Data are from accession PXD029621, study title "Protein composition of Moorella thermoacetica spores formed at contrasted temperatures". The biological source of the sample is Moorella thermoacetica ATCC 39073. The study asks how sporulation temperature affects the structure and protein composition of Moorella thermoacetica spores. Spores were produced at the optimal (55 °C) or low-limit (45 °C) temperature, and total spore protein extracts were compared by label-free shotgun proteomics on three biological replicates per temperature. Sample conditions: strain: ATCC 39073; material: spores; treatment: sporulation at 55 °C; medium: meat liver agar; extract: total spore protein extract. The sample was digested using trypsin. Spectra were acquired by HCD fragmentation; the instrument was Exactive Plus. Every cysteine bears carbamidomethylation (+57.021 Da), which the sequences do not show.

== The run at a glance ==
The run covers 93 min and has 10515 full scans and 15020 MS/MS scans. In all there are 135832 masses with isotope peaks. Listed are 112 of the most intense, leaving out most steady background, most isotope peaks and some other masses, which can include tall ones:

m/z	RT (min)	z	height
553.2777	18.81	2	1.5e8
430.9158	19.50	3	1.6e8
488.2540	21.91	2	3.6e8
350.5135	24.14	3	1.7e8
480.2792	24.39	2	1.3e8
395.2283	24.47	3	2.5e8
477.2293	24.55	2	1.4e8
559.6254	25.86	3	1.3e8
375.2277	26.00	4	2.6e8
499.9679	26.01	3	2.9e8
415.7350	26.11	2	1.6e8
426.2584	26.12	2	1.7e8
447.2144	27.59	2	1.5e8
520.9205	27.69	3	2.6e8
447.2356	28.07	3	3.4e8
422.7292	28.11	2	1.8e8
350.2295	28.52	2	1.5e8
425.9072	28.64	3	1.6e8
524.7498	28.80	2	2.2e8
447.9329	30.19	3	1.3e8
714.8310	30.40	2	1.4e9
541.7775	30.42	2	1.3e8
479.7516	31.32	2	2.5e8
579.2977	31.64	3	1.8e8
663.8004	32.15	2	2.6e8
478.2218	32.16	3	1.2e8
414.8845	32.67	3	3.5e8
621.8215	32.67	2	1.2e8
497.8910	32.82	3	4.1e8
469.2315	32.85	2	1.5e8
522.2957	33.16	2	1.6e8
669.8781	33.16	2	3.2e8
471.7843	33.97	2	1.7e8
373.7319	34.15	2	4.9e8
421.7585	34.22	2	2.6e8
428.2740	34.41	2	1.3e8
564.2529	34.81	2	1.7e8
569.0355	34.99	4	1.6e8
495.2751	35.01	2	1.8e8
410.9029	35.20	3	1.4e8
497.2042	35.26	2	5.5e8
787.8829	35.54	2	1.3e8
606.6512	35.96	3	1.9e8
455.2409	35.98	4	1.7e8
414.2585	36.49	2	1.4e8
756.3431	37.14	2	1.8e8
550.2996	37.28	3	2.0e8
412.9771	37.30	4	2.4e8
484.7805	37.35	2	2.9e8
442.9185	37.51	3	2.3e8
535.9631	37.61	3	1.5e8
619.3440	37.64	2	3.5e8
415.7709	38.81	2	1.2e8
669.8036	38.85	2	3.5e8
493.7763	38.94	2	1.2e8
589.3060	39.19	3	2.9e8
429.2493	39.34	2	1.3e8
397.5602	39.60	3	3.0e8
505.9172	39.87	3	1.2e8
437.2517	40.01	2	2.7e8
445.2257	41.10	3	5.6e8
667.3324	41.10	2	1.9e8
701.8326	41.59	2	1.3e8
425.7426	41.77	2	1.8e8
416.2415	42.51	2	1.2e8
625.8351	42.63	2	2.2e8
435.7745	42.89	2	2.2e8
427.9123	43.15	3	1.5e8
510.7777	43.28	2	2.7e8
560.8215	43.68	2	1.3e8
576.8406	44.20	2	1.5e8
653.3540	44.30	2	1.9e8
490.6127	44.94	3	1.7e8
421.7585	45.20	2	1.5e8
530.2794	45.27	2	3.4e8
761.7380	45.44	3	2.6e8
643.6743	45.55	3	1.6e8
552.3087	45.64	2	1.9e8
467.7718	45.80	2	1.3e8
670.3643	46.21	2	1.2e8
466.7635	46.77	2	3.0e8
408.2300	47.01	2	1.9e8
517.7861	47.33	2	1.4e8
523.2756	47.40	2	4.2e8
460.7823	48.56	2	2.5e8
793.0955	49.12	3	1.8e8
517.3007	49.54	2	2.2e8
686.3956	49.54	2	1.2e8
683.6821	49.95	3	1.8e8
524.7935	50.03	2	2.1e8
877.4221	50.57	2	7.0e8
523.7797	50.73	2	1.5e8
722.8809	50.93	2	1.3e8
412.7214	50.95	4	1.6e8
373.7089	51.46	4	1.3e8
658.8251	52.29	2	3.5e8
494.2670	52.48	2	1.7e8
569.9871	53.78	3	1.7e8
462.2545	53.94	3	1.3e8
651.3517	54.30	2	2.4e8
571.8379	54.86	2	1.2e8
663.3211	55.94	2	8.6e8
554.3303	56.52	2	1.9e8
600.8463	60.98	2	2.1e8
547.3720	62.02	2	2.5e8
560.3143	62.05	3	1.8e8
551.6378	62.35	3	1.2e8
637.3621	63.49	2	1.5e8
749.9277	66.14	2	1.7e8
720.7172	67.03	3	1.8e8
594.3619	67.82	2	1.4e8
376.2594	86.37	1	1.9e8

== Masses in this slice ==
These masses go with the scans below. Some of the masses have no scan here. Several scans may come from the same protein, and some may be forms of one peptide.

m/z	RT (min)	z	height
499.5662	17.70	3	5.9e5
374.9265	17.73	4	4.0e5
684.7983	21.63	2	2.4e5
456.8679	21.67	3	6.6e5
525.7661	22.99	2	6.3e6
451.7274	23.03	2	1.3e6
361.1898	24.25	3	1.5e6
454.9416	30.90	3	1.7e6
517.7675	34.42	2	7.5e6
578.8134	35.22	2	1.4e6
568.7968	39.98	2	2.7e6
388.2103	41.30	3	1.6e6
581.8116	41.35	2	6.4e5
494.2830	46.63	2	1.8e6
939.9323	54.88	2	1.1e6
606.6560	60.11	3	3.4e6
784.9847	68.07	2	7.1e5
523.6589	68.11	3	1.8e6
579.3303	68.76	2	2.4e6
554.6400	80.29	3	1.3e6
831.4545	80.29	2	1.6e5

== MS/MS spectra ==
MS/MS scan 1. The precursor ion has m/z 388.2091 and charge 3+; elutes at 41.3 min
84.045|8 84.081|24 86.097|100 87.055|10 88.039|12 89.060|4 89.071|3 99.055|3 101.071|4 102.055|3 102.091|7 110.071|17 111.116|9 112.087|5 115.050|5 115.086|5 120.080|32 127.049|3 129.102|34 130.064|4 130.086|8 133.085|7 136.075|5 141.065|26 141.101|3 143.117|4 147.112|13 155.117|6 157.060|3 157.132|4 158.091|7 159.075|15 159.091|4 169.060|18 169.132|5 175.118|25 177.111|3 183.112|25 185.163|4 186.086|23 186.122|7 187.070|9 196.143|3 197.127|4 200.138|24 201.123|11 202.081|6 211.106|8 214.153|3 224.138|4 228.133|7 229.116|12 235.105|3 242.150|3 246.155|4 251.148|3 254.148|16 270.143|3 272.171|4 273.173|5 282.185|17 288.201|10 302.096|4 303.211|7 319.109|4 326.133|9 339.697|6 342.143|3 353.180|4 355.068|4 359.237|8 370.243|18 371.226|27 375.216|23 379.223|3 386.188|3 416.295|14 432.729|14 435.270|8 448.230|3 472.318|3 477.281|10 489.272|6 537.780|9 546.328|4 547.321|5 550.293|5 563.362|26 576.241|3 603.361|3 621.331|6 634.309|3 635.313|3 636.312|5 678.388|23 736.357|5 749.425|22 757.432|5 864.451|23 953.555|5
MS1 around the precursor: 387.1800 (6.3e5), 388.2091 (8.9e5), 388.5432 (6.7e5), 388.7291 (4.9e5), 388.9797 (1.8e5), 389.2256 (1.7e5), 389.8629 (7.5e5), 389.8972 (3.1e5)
Best candidate: ANLDADFLRK
Estimated confidence: high
From: Uncharacterized protein (Moth_2321, Q2RG31)
Peak annotations: 147.11 y1 | 303.21 y2 | 416.30 y3 | 563.36 y4 | 282.19 y4++ | 678.39 y5 | 339.70 y5++ | 749.43 y6 | 375.22 y6++ | 864.45 y7 | 432.73 y7++ | 489.27 y8++ | 186.09 b2 | 129.10 y1-H2O | 130.09 y1-NH3 | 200.14 y3-NH3++ | 537.78 y9-NH3++ | 169.06 b2-NH3 | 158.09 a2 | 159.08 internal DA-CO | 187.07 internal DA | 201.12 internal LD-CO | 228.13 internal NL | 229.12 internal LD | 302.10 internal DAD | 84.08 imm. K-NH3 | 86.10 imm. L/I | 87.06 imm. N | 88.04 imm. D | 112.09 imm. R-NH3 | 120.08 imm. F

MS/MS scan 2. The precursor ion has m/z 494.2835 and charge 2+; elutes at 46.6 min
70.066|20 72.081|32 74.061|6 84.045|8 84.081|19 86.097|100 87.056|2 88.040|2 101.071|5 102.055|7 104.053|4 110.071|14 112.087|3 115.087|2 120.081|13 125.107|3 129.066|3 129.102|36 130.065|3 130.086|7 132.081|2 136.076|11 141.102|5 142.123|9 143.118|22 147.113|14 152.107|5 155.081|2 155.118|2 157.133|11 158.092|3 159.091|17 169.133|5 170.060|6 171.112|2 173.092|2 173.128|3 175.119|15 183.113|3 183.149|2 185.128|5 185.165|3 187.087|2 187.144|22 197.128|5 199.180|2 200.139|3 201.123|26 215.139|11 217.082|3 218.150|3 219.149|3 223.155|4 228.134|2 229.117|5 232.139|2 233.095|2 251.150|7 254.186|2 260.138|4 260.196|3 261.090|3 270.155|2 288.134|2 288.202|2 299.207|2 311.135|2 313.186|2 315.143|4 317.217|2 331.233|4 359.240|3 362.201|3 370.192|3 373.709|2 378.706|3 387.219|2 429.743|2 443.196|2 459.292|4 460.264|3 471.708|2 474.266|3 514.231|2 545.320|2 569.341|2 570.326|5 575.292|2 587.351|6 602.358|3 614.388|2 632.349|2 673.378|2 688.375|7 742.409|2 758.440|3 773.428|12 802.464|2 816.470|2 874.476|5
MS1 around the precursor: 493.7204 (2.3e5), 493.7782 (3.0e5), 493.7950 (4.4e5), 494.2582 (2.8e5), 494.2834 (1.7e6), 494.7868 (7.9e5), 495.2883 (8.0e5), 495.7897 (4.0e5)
Best candidate: LTWQQAIK
Estimated confidence: very high
From: Dihydroorotase (pyrC, Q2RK42)
Peak annotations: 147.11 y1 | 260.20 y2 | 331.23 y3 | 459.29 y4 | 587.35 y5 | 773.43 y6 | 387.22 y6++ | 874.48 y7 | 215.14 b2 | 129.10 y1-H2O | 130.09 y1-NH3 | 570.33 y5-NH3 | 378.71 y6-NH3++ | 197.13 b2-H2O | 187.14 a2 | 313.19 internal QAI | 74.06 imm. T | 84.05 imm. Q-NH3 | 84.08 imm. K-NH3 | 86.10 imm. L/I | 101.07 imm. Q | 159.09 imm. W

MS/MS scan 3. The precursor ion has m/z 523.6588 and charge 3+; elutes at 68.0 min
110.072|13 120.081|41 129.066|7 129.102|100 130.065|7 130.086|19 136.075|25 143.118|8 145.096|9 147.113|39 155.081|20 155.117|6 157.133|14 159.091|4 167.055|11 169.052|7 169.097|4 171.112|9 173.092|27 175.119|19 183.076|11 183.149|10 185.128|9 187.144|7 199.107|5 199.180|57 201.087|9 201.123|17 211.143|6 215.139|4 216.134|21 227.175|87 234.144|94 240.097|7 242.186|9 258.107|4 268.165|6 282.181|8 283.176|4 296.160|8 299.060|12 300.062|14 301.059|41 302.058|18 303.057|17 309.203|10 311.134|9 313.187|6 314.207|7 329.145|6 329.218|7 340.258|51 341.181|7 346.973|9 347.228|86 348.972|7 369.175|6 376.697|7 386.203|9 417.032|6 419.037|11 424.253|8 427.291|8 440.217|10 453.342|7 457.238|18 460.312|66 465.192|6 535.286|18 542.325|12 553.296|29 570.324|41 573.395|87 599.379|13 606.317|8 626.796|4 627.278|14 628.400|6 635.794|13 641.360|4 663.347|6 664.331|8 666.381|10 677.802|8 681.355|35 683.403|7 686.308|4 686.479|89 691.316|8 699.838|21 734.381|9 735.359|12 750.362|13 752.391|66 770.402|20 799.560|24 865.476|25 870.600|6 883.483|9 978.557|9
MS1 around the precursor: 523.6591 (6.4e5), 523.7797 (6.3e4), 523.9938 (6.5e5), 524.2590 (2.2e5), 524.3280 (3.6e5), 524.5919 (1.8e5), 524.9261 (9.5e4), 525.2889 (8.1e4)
Best candidate: EALKEQALLLILSK
Estimated confidence: very high
From: Uncharacterized protein (Moth_2321, Q2RG31)
Peak annotations: 147.11 y1 | 234.14 y2 | 347.23 y3 | 460.31 y4 | 573.40 y5 | 686.48 y6 | 799.56 y7 | 870.60 y8 | 628.40 y11++ | 201.09 b2 | 770.40 b7 | 883.48 b8 | 129.10 y1-H2O | 130.09 y1-NH3 | 216.13 y2-H2O | 329.22 y3-H2O | 427.29 y8-NH3++ | 183.08 b2-H2O | 296.16 b3-H2O | 424.25 b4-H2O | 553.30 b5-H2O | 681.36 b6-H2O | 341.18 b6-H2O++ | 752.39 b7-H2O | 376.70 b7-H2O++ | 865.48 b8-H2O | 978.56 b9-H2O | 173.09 a2 | 157.13 internal AL-CO | 185.13 internal AL | 199.18 internal LL-CO | 201.12 internal LS | 227.18 internal LL | 240.10 internal EQ-H2O | 242.19 internal LK | 258.11 internal EQ | 311.13 internal EQA-H2O | 313.19 internal QAL | 314.21 internal ILS | 329.15 internal EQA | 340.26 internal LLL | 386.20 internal KEQ | 453.34 internal LLLI | 457.24 internal KEQA

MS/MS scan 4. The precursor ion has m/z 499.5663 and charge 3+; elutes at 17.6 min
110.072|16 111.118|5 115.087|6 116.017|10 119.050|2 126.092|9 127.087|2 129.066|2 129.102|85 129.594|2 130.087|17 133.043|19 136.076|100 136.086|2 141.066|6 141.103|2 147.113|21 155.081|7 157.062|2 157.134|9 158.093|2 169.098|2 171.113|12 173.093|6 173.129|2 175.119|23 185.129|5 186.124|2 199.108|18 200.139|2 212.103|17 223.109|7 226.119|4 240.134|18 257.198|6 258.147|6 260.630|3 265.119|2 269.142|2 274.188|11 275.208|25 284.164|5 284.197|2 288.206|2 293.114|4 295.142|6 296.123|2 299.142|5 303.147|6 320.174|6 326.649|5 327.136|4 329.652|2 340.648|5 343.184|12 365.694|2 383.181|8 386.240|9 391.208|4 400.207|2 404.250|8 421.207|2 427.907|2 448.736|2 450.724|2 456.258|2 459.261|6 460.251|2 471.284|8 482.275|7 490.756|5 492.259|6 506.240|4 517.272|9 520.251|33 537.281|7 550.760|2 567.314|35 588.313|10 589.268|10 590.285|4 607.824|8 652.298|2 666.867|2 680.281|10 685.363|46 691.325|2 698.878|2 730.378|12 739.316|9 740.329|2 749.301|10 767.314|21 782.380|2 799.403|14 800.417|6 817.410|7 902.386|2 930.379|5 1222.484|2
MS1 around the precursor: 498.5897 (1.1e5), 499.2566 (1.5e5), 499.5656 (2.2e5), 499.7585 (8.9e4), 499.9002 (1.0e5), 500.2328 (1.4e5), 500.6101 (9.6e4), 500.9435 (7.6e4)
Best candidate: YRAECSYYEKK
Estimated confidence: very high
From: Uncharacterized protein (Moth_2321, Q2RG31)
Peak annotations: 147.11 y1 | 275.21 y2 | 404.25 y3 | 567.31 y4 | 284.16 y4++ | 730.38 y5 | 365.69 y5++ | 817.41 y6 | 589.27 y9++ | 320.17 b2 | 391.21 b3 | 520.25 b4 | 260.63 b4++ | 680.28 b5 | 340.65 b5++ | 767.31 b6 | 930.38 b7 | 1222.48 b9 | 129.10 y1-H2O | 130.09 y1-NH3 | 257.20 y2-H2O | 129.59 y2-NH3++ | 386.24 y3-H2O | 799.40 y6-H2O | 400.21 y6-H2O++ | 303.15 b2-NH3 | 749.30 b6-H2O | 492.26 a4 | 739.32 a6 | 902.39 a7 | 240.13 internal EK-H2O | 258.15 internal EK | 265.12 internal YE-CO | 293.11 internal YE | 299.14 internal YY-CO | 327.14 internal YY | 421.21 internal YEK | 133.04 imm. C(cam) | 136.08 imm. Y

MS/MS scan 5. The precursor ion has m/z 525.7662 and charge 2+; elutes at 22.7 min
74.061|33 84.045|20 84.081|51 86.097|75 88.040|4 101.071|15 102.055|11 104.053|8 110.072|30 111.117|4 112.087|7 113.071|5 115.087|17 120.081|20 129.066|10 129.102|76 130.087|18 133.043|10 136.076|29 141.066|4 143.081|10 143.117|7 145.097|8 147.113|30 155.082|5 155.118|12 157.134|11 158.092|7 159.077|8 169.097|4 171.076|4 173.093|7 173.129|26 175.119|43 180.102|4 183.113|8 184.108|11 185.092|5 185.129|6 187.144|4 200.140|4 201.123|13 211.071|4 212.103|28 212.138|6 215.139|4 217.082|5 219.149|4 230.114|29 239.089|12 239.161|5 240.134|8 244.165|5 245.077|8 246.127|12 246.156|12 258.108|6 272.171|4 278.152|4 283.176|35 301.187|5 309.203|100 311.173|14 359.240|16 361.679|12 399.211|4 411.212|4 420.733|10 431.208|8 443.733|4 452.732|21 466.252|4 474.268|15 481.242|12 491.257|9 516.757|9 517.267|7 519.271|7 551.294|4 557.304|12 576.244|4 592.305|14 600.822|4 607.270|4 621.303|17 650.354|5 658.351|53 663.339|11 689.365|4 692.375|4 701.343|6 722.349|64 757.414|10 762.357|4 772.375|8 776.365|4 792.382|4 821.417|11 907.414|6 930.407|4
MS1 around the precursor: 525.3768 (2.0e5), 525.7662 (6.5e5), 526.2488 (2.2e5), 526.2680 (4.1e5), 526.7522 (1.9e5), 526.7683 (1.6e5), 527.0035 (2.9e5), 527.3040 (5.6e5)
Best candidate: AGTVTM[+15.9949]DIAR
Estimated confidence: very high
From: Large ribosomal subunit protein uL1 (rplA, Q2RFN6)
Peak annotations: 175.12 y1 | 246.16 y2 | 359.24 y3 | 474.27 y4 | 621.30 y5 | 722.35 y6 | 361.68 y6++ | 821.42 y7 | 411.21 y7++ | 129.07 b2 | 230.11 b3 | 158.09 y1-NH3 | 557.30 y5-CH4SO | 658.35 y6-CH4SO | 452.73 y8-H2O++ | 481.24 y9-H2O++ | 212.10 b3-H2O | 311.17 b4-H2O | 101.07 a2 | 516.76 prec-H2O++ | 74.06 imm. T | 86.10 imm. L/I | 88.04 imm. D | 104.05 imm. M | 112.09 imm. R-NH3

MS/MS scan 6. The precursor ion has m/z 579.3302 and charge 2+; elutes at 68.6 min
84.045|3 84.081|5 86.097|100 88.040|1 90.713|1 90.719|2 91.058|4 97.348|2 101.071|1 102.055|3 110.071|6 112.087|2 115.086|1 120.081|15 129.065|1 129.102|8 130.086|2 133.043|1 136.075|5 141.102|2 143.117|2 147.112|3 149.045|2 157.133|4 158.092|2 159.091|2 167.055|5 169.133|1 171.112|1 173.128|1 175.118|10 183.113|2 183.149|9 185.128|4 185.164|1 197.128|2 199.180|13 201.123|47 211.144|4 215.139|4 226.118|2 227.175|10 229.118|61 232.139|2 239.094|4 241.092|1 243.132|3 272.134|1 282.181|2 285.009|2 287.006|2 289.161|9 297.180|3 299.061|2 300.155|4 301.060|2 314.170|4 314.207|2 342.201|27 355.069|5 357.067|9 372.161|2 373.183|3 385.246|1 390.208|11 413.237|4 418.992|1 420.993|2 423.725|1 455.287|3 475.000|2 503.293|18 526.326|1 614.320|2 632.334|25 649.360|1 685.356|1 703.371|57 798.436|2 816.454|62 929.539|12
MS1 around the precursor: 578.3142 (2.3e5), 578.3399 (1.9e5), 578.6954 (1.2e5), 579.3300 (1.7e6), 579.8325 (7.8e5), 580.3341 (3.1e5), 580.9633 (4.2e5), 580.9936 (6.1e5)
Best candidate: DLILAELTGGR
Estimated confidence: very high
From: Dihydroorotase (pyrC, Q2RK42)
Peak annotations: 175.12 y1 | 232.14 y2 | 289.16 y3 | 390.21 y4 | 503.29 y5 | 632.33 y6 | 703.37 y7 | 816.45 y8 | 929.54 y9 | 229.12 b2 | 342.20 b3 | 455.29 b4 | 526.33 b5 | 158.09 y1-NH3 | 272.13 y3-NH3 | 373.18 y4-NH3 | 614.32 y6-H2O | 685.36 y7-H2O | 88.04 a1 | 201.12 a2 | 314.21 a3 | 157.13 internal LA-CO | 185.13 internal LA | 197.13 internal LT-H2O | 199.18 internal LI-CO | 215.14 internal LT | 227.18 internal LI | 243.13 internal EL | 314.17 internal LAE | 84.05 imm. E-H2O | 86.10 imm. L/I | 102.06 imm. E | 112.09 imm. R-NH3

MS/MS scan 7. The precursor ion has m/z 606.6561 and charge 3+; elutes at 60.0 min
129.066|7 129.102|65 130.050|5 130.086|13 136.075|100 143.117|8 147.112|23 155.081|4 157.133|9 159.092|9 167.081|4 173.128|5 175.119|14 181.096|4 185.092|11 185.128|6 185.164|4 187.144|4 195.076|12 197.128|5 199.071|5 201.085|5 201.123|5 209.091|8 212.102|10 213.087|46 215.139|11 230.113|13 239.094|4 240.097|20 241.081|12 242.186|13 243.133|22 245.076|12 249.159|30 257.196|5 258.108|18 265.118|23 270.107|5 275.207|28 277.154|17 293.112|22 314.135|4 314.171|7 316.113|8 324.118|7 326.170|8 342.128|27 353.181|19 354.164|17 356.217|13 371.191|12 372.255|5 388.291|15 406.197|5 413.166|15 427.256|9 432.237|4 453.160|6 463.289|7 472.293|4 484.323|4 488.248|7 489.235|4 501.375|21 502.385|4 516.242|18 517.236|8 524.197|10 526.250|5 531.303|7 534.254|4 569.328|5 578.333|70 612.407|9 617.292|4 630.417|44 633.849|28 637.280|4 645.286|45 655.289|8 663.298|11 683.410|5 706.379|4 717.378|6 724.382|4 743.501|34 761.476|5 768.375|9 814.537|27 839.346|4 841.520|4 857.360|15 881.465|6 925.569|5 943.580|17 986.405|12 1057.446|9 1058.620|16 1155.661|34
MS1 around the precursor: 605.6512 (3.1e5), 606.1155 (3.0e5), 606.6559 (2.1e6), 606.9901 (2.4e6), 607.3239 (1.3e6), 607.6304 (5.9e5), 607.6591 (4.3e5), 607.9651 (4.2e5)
Best candidate: QELYEPDEAIELLKK
Estimated confidence: very high
From: Large ribosomal subunit protein uL1 (rplA, Q2RFN6)
Peak annotations: 147.11 y1 | 275.21 y2 | 388.29 y3 | 501.38 y4 | 630.42 y5 | 743.50 y6 | 372.26 y6++ | 814.54 y7 | 943.58 y8 | 472.29 y8++ | 1155.66 y10 | 578.33 y10++ | 724.38 y12++ | 258.11 b2 | 371.19 b3 | 534.25 b4 | 663.30 b5 | 129.10 y1-H2O | 130.09 y1-NH3 | 257.20 y2-H2O | 612.41 y5-H2O | 925.57 y8-H2O | 463.29 y8-H2O++ | 569.33 y10-H2O++ | 633.85 y11-H2O++ | 240.10 b2-H2O | 241.08 b2-NH3 | 353.18 b3-H2O | 354.16 b3-NH3 | 516.24 b4-H2O | 645.29 b5-H2O | 857.36 b7-H2O | 986.41 b8-H2O | 1057.45 b9-H2O | 230.11 a2 | 157.13 internal AI-CO | 185.09 internal PD-CO | 185.13 internal AI | 201.09 internal EA | 213.09 internal PD | 215.14 internal EL-CO | 242.19 internal LK | 243.13 internal EL | 245.08 internal DE | 249.16 internal LY-CO | 265.12 internal YE-CO | 277.15 internal LY | 293.11 internal YE | 314.17 internal EAI | 316.11 internal DEA | 324.12 internal EPD-H2O | 342.13 internal EPD | 356.22 internal IEL | 406.20 internal ELY | 413.17 internal PDEA | 427.26 internal AIEL | 526.25 internal PDEAI | 655.29 internal PDEAIE | 136.08 imm. Y

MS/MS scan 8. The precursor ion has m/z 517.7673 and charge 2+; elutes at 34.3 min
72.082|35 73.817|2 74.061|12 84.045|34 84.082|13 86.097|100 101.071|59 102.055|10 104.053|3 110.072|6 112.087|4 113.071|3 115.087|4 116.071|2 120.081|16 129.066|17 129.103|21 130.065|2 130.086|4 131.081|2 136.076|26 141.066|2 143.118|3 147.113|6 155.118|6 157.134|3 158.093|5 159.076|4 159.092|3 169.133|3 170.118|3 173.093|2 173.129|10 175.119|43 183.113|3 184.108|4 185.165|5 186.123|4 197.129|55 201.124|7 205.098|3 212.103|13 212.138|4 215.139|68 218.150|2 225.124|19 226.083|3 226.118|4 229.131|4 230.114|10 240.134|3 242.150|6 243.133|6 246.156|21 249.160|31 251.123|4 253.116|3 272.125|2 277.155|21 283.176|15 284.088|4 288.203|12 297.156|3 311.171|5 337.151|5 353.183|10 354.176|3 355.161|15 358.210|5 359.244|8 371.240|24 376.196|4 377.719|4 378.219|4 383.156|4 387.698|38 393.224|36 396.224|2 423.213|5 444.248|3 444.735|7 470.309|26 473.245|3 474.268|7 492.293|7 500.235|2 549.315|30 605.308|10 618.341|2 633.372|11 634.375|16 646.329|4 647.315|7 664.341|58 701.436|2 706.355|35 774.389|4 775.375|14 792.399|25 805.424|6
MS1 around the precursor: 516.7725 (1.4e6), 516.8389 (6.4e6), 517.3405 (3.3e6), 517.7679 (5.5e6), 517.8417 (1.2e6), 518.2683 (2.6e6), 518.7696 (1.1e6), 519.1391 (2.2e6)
Against scan 5, this peptide measures about 16.00 Da lighter. The peaks in common include that scan's b2, b3, y1, y2, y3 and y4. Shifted by that mass: that scan's y5 to 605.31, y6 to 706.36, y7 to 805.42.
Best candidate: AGTVTMDIAR
Estimated confidence: very high
From: Large ribosomal subunit protein uL1 (rplA, Q2RFN6)
Peak annotations: 175.12 y1 | 246.16 y2 | 359.24 y3 | 474.27 y4 | 605.31 y5 | 706.36 y6 | 805.42 y7 | 129.07 b2 | 230.11 b3 | 158.09 y1-NH3 | 229.13 y2-NH3 | 444.74 y8-H2O++ | 473.25 y9-H2O++ | 212.10 b3-H2O | 311.17 b4-H2O | 101.07 a2 | 72.08 imm. V | 74.06 imm. T | 86.10 imm. L/I | 104.05 imm. M | 112.09 imm. R-NH3
Probable co-eluting peptide: EIQDGVFAR (2+), giving 243.13 b2 | 393.22 y3 | 492.29 y4 | 549.32 y5 | 664.34 y6 | 792.40 y7

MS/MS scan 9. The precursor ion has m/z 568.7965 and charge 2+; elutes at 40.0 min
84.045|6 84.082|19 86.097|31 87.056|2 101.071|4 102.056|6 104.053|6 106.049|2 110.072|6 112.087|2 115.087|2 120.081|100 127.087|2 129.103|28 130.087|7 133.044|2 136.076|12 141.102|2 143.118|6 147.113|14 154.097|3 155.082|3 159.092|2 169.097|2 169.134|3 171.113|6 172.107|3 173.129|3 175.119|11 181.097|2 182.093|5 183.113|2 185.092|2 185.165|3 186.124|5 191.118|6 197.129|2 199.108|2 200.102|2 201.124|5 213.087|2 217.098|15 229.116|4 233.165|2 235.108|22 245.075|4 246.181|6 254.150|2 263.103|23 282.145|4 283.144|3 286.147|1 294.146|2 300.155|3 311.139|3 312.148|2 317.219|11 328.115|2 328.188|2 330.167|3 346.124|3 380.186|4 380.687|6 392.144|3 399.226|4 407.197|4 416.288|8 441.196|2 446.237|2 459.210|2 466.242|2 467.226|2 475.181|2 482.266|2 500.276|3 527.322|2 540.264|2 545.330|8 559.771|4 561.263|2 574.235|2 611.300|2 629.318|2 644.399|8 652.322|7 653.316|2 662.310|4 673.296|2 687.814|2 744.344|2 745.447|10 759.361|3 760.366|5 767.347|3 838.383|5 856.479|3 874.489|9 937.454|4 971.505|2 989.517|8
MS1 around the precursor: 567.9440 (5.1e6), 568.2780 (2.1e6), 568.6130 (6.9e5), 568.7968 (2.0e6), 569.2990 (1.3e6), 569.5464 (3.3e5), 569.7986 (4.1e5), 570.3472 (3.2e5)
Best candidate: FDETVEVAVK
Estimated confidence: very high
From: Large ribosomal subunit protein uL1 (rplA, Q2RFN6)
Peak annotations: 147.11 y1 | 246.18 y2 | 317.22 y3 | 416.29 y4 | 545.33 y5 | 644.40 y6 | 745.45 y7 | 874.49 y8 | 989.52 y9 | 263.10 b2 | 392.14 b3 | 129.10 y1-H2O | 130.09 y1-NH3 | 527.32 y5-H2O | 856.48 y8-H2O | 971.51 y9-H2O | 475.18 b4-H2O | 235.11 a2 | 143.12 internal VA-CO | 171.11 internal VA | 173.13 internal TV-CO | 183.11 internal TV-H2O | 201.12 internal TV | 229.12 internal VE | 245.08 internal DE | 282.15 internal EVA-H2O | 300.16 internal EVA | 328.12 internal DET-H2O | 328.19 internal VEV | 330.17 internal ETV | 346.12 internal DET | 399.23 internal VEVA | 459.21 internal ETVE | 84.05 imm. E-H2O | 84.08 imm. K-NH3 | 102.06 imm. E | 120.08 imm. F
Probable co-eluting peptide: GKYFLMGGSPTDNNAK (3+), giving 186.12 b2 | 446.24 y4 | 561.26 y5 | 662.31 y6 | 759.36 y7

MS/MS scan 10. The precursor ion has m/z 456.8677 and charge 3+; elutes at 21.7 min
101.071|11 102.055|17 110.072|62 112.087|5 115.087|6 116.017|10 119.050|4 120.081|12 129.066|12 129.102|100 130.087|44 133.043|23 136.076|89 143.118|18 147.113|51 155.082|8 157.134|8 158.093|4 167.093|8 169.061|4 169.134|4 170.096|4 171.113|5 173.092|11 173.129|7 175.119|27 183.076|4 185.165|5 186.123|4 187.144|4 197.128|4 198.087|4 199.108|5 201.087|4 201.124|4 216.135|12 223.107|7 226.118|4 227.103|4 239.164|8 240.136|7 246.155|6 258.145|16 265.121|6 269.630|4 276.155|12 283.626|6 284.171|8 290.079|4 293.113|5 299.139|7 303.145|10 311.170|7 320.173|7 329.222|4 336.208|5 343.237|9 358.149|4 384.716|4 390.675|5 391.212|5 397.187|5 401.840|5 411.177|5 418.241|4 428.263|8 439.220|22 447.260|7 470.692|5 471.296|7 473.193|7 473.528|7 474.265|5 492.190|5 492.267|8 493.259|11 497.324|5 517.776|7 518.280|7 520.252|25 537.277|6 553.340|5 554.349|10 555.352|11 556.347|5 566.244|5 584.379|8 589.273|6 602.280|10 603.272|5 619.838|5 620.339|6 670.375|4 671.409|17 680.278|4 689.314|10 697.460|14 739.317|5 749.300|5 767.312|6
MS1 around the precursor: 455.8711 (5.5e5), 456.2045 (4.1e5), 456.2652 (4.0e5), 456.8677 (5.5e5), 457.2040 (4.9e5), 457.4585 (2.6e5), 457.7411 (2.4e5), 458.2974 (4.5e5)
Against scan 4, the neutral mass is about 128.10 Da lighter. The peaks in common include scan 4's b2, b3, b4, b5, b6 and y1. Moved by the same mass: that scan's y3 to 276.16 (y2 here), y4 to 439.22 (y3 here), y5 to 602.28 (y4 here), y6 to 689.31 (y5 here).
Best candidate: YRAECSYYEK
Estimated confidence: very high
From: Uncharacterized protein (Moth_2321, Q2RG31)
Peak annotations: 147.11 y1 | 276.16 y2 | 439.22 y3 | 602.28 y4 | 689.31 y5 | 603.27 y9++ | 320.17 b2 | 391.21 b3 | 520.25 b4 | 680.28 b5 | 767.31 b6 | 129.10 y1-H2O | 130.09 y1-NH3 | 258.15 y2-H2O | 303.15 b2-NH3 | 749.30 b6-H2O | 739.32 a6 | 102.06 imm. E | 112.09 imm. R-NH3 | 133.04 imm. C(cam) | 136.08 imm. Y

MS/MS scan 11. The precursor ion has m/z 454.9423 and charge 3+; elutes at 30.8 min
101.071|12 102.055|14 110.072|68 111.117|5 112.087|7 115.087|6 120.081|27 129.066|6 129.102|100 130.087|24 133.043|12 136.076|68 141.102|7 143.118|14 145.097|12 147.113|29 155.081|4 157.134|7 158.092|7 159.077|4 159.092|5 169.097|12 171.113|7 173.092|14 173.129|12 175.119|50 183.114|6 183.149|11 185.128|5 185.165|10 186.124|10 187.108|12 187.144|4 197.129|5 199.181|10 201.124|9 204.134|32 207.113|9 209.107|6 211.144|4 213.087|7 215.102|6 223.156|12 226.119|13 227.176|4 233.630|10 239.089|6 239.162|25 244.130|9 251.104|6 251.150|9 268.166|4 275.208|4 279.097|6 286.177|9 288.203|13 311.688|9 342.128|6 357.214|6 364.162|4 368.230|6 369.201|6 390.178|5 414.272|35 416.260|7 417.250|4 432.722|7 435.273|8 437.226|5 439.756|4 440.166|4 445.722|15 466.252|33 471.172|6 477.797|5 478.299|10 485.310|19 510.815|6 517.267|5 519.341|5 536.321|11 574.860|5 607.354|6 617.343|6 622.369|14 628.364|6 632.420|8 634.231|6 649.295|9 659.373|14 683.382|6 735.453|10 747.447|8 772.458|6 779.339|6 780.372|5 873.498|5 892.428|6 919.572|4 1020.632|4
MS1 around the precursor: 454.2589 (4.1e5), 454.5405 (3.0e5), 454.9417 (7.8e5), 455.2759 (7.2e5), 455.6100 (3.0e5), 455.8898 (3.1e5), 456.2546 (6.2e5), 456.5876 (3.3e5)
Best candidate: VDKTAIIHAPIGK
Estimated confidence: very high
From: Large ribosomal subunit protein uL1 (rplA, Q2RFN6)
Peak annotations: 147.11 y1 | 204.13 y2 | 414.27 y4 | 485.31 y5 | 622.37 y6 | 311.69 y6++ | 735.45 y7 | 368.23 y7++ | 919.57 y9 | 1020.63 y10 | 510.82 y10++ | 574.86 y11++ | 215.10 b2 | 628.36 b6 | 439.76 b8++ | 129.10 y1-H2O | 130.09 y1-NH3 | 186.12 y2-H2O | 416.26 y8-NH3++ | 187.11 a2 | 268.17 internal PIG | 286.18 internal TAI | 435.27 internal AIIH | 110.07 imm. H

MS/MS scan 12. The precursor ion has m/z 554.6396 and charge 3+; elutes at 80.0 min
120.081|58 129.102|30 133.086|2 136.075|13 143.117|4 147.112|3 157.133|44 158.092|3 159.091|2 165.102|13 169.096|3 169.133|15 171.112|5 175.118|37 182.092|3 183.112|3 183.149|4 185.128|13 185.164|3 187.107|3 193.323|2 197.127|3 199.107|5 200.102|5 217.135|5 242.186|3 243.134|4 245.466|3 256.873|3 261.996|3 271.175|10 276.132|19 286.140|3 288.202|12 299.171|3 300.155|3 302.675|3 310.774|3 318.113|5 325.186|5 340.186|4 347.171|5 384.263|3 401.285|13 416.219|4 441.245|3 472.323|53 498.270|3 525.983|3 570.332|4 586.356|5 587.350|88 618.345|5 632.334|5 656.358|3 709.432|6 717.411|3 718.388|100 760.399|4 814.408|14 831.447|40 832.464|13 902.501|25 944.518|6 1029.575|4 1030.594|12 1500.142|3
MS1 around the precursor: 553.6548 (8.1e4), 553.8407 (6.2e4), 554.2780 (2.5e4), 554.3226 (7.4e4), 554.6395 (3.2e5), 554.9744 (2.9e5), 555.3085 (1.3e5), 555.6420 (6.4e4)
Best candidate: LKENFQALMDALLR
Estimated confidence: very high
From: Large ribosomal subunit protein uL1 (rplA, Q2RFN6)
Peak annotations: 175.12 y1 | 288.20 y2 | 401.29 y3 | 472.32 y4 | 587.35 y5 | 718.39 y6 | 902.50 y8 | 242.19 b2 | 632.33 b5 | 760.40 b6 | 416.22 b7++ | 944.52 b8 | 158.09 y1-NH3 | 271.18 y2-NH3 | 384.26 y3-NH3 | 814.41 b7-NH3 | 831.45 prec++ | 157.13 internal AL-CO | 185.13 internal AL | 200.10 internal QA | 276.13 internal FQ | 300.16 internal DAL | 318.11 internal MDA | 347.17 internal FQA | 120.08 imm. F

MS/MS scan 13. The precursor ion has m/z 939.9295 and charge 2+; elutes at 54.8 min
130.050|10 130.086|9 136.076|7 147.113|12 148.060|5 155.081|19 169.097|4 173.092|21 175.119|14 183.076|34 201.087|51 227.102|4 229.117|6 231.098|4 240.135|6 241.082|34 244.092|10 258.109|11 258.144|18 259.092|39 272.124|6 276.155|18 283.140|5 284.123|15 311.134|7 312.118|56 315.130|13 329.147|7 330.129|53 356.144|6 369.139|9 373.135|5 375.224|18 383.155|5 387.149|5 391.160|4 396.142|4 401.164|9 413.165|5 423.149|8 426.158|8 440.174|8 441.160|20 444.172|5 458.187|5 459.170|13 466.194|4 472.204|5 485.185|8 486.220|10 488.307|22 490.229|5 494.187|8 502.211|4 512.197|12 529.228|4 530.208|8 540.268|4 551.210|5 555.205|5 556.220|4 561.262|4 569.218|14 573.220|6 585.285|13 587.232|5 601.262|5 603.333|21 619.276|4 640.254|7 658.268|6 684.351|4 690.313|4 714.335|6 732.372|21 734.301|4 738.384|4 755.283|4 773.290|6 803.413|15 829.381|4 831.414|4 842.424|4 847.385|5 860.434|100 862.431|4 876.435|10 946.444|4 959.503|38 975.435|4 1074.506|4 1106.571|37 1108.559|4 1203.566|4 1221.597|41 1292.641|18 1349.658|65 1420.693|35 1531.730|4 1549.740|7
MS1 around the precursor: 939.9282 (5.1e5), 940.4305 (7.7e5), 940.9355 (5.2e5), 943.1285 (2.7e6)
Best candidate: EAEEAGADFVGAEDLVEK
Estimated confidence: very high
From: Large ribosomal subunit protein uL1 (rplA, Q2RFN6)
Peak annotations: 147.11 y1 | 276.16 y2 | 375.22 y3 | 488.31 y4 | 603.33 y5 | 732.37 y6 | 803.41 y7 | 860.43 y8 | 959.50 y9 | 1106.57 y10 | 1221.60 y11 | 1292.64 y12 | 1349.66 y13 | 1420.69 y14 | 1549.74 y15 | 201.09 b2 | 330.13 b3 | 459.17 b4 | 530.21 b5 | 587.23 b6 | 658.27 b7 | 773.29 b8 | 130.09 y1-NH3 | 258.14 y2-H2O | 842.42 y8-H2O | 1531.73 y15-H2O | 183.08 b2-H2O | 312.12 b3-H2O | 441.16 b4-H2O | 512.20 b5-H2O | 569.22 b6-H2O | 640.25 b7-H2O | 755.28 b8-H2O | 173.09 a2 | 502.21 a5 | 229.12 internal DL | 231.10 internal EE-CO | 241.08 internal EE-H2O | 244.09 internal GAD | 258.11 internal EAG | 259.09 internal EE | 315.13 internal AGAD | 329.15 internal EAGA | 373.14 internal GAED | 387.15 internal EEAG | 391.16 internal GADF | 401.16 internal AEEA

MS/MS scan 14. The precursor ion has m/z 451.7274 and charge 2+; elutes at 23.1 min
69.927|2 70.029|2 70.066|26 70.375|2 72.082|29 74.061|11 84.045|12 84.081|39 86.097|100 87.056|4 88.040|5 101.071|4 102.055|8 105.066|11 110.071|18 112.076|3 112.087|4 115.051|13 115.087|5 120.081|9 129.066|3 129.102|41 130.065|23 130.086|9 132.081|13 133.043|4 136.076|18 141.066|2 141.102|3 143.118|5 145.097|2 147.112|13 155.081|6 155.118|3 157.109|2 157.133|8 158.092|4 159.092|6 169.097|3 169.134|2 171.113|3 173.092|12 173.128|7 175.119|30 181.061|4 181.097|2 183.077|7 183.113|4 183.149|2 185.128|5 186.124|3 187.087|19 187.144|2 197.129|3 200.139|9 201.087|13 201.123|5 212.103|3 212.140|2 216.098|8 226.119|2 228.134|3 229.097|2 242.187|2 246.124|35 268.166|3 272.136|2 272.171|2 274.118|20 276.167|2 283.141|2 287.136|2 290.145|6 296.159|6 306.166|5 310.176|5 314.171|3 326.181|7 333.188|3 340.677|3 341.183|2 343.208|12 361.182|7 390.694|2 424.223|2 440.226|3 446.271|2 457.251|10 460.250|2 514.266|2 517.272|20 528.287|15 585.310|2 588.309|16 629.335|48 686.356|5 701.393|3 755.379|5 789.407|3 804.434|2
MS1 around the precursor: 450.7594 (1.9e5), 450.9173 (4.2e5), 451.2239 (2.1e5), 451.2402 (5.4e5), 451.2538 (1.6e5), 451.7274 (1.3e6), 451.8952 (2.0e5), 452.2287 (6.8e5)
Best candidate: SWTANPAR
Estimated confidence: very high
From: Dihydroorotase (pyrC, Q2RK42)
Peak annotations: 175.12 y1 | 343.21 y3 | 457.25 y4 | 528.29 y5 | 629.34 y6 | 274.12 b2 | 157.11 y1-H2O | 158.09 y1-NH3 | 326.18 y3-NH3 | 440.23 y4-NH3 | 306.17 y6-H2O++ | 246.12 a2 | 283.14 internal ANP | 287.14 internal TAN | 70.07 imm. P | 74.06 imm. T | 87.06 imm. N | 112.09 imm. R-NH3 | 159.09 imm. W

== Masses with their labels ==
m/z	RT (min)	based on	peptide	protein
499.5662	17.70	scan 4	YRAECSYYEKK	Uncharacterized protein (Q2RG31)
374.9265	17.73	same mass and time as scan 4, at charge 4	YRAECSYYEKK	Uncharacterized protein (Q2RG31)
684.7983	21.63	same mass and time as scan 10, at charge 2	YRAECSYYEK	Uncharacterized protein (Q2RG31)
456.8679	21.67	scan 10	YRAECSYYEK	Uncharacterized protein (Q2RG31)
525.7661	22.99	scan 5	AGTVTM[+15.9949]DIAR	rplA
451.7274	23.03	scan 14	SWTANPAR	pyrC
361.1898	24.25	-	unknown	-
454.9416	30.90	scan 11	VDKTAIIHAPIGK	rplA
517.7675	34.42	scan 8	AGTVTMDIAR	rplA
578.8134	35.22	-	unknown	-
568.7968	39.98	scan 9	FDETVEVAVK	rplA
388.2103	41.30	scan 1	ANLDADFLRK	Uncharacterized protein (Q2RG31)
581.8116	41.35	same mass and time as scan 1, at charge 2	ANLDADFLRK	Uncharacterized protein (Q2RG31)
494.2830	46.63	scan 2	LTWQQAIK	pyrC
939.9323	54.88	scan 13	EAEEAGADFVGAEDLVEK	rplA
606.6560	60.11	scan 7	QELYEPDEAIELLKK	rplA
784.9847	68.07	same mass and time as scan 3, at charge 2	EALKEQALLLILSK	Uncharacterized protein (Q2RG31)
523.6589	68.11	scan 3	EALKEQALLLILSK	Uncharacterized protein (Q2RG31)
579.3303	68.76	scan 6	DLILAELTGGR	pyrC
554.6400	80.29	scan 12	LKENFQALMDALLR	rplA
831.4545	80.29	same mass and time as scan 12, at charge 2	LKENFQALMDALLR	rplA

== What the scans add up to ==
- Scans 1, 3, 4 and 10: 4 peptides of Uncharacterized protein (Moth_2321, Q2RG31). These scans cover residues 6-15, 30-43 and 47-57 of its 106 residues.
- Scans 2, 6 and 14: 3 peptides of Dihydroorotase (pyrC, Q2RK42). These scans cover residues 218-228 and 346-361 of its 431 residues.
- Scans 5, 7, 8, 9, 11, 12 and 13: 6 peptides of Large ribosomal subunit protein uL1 (rplA, Q2RFN6). These scans cover residues 18-32, 38-47, 86-103, 142-151, 165-177 and 185-198 of its 231 residues.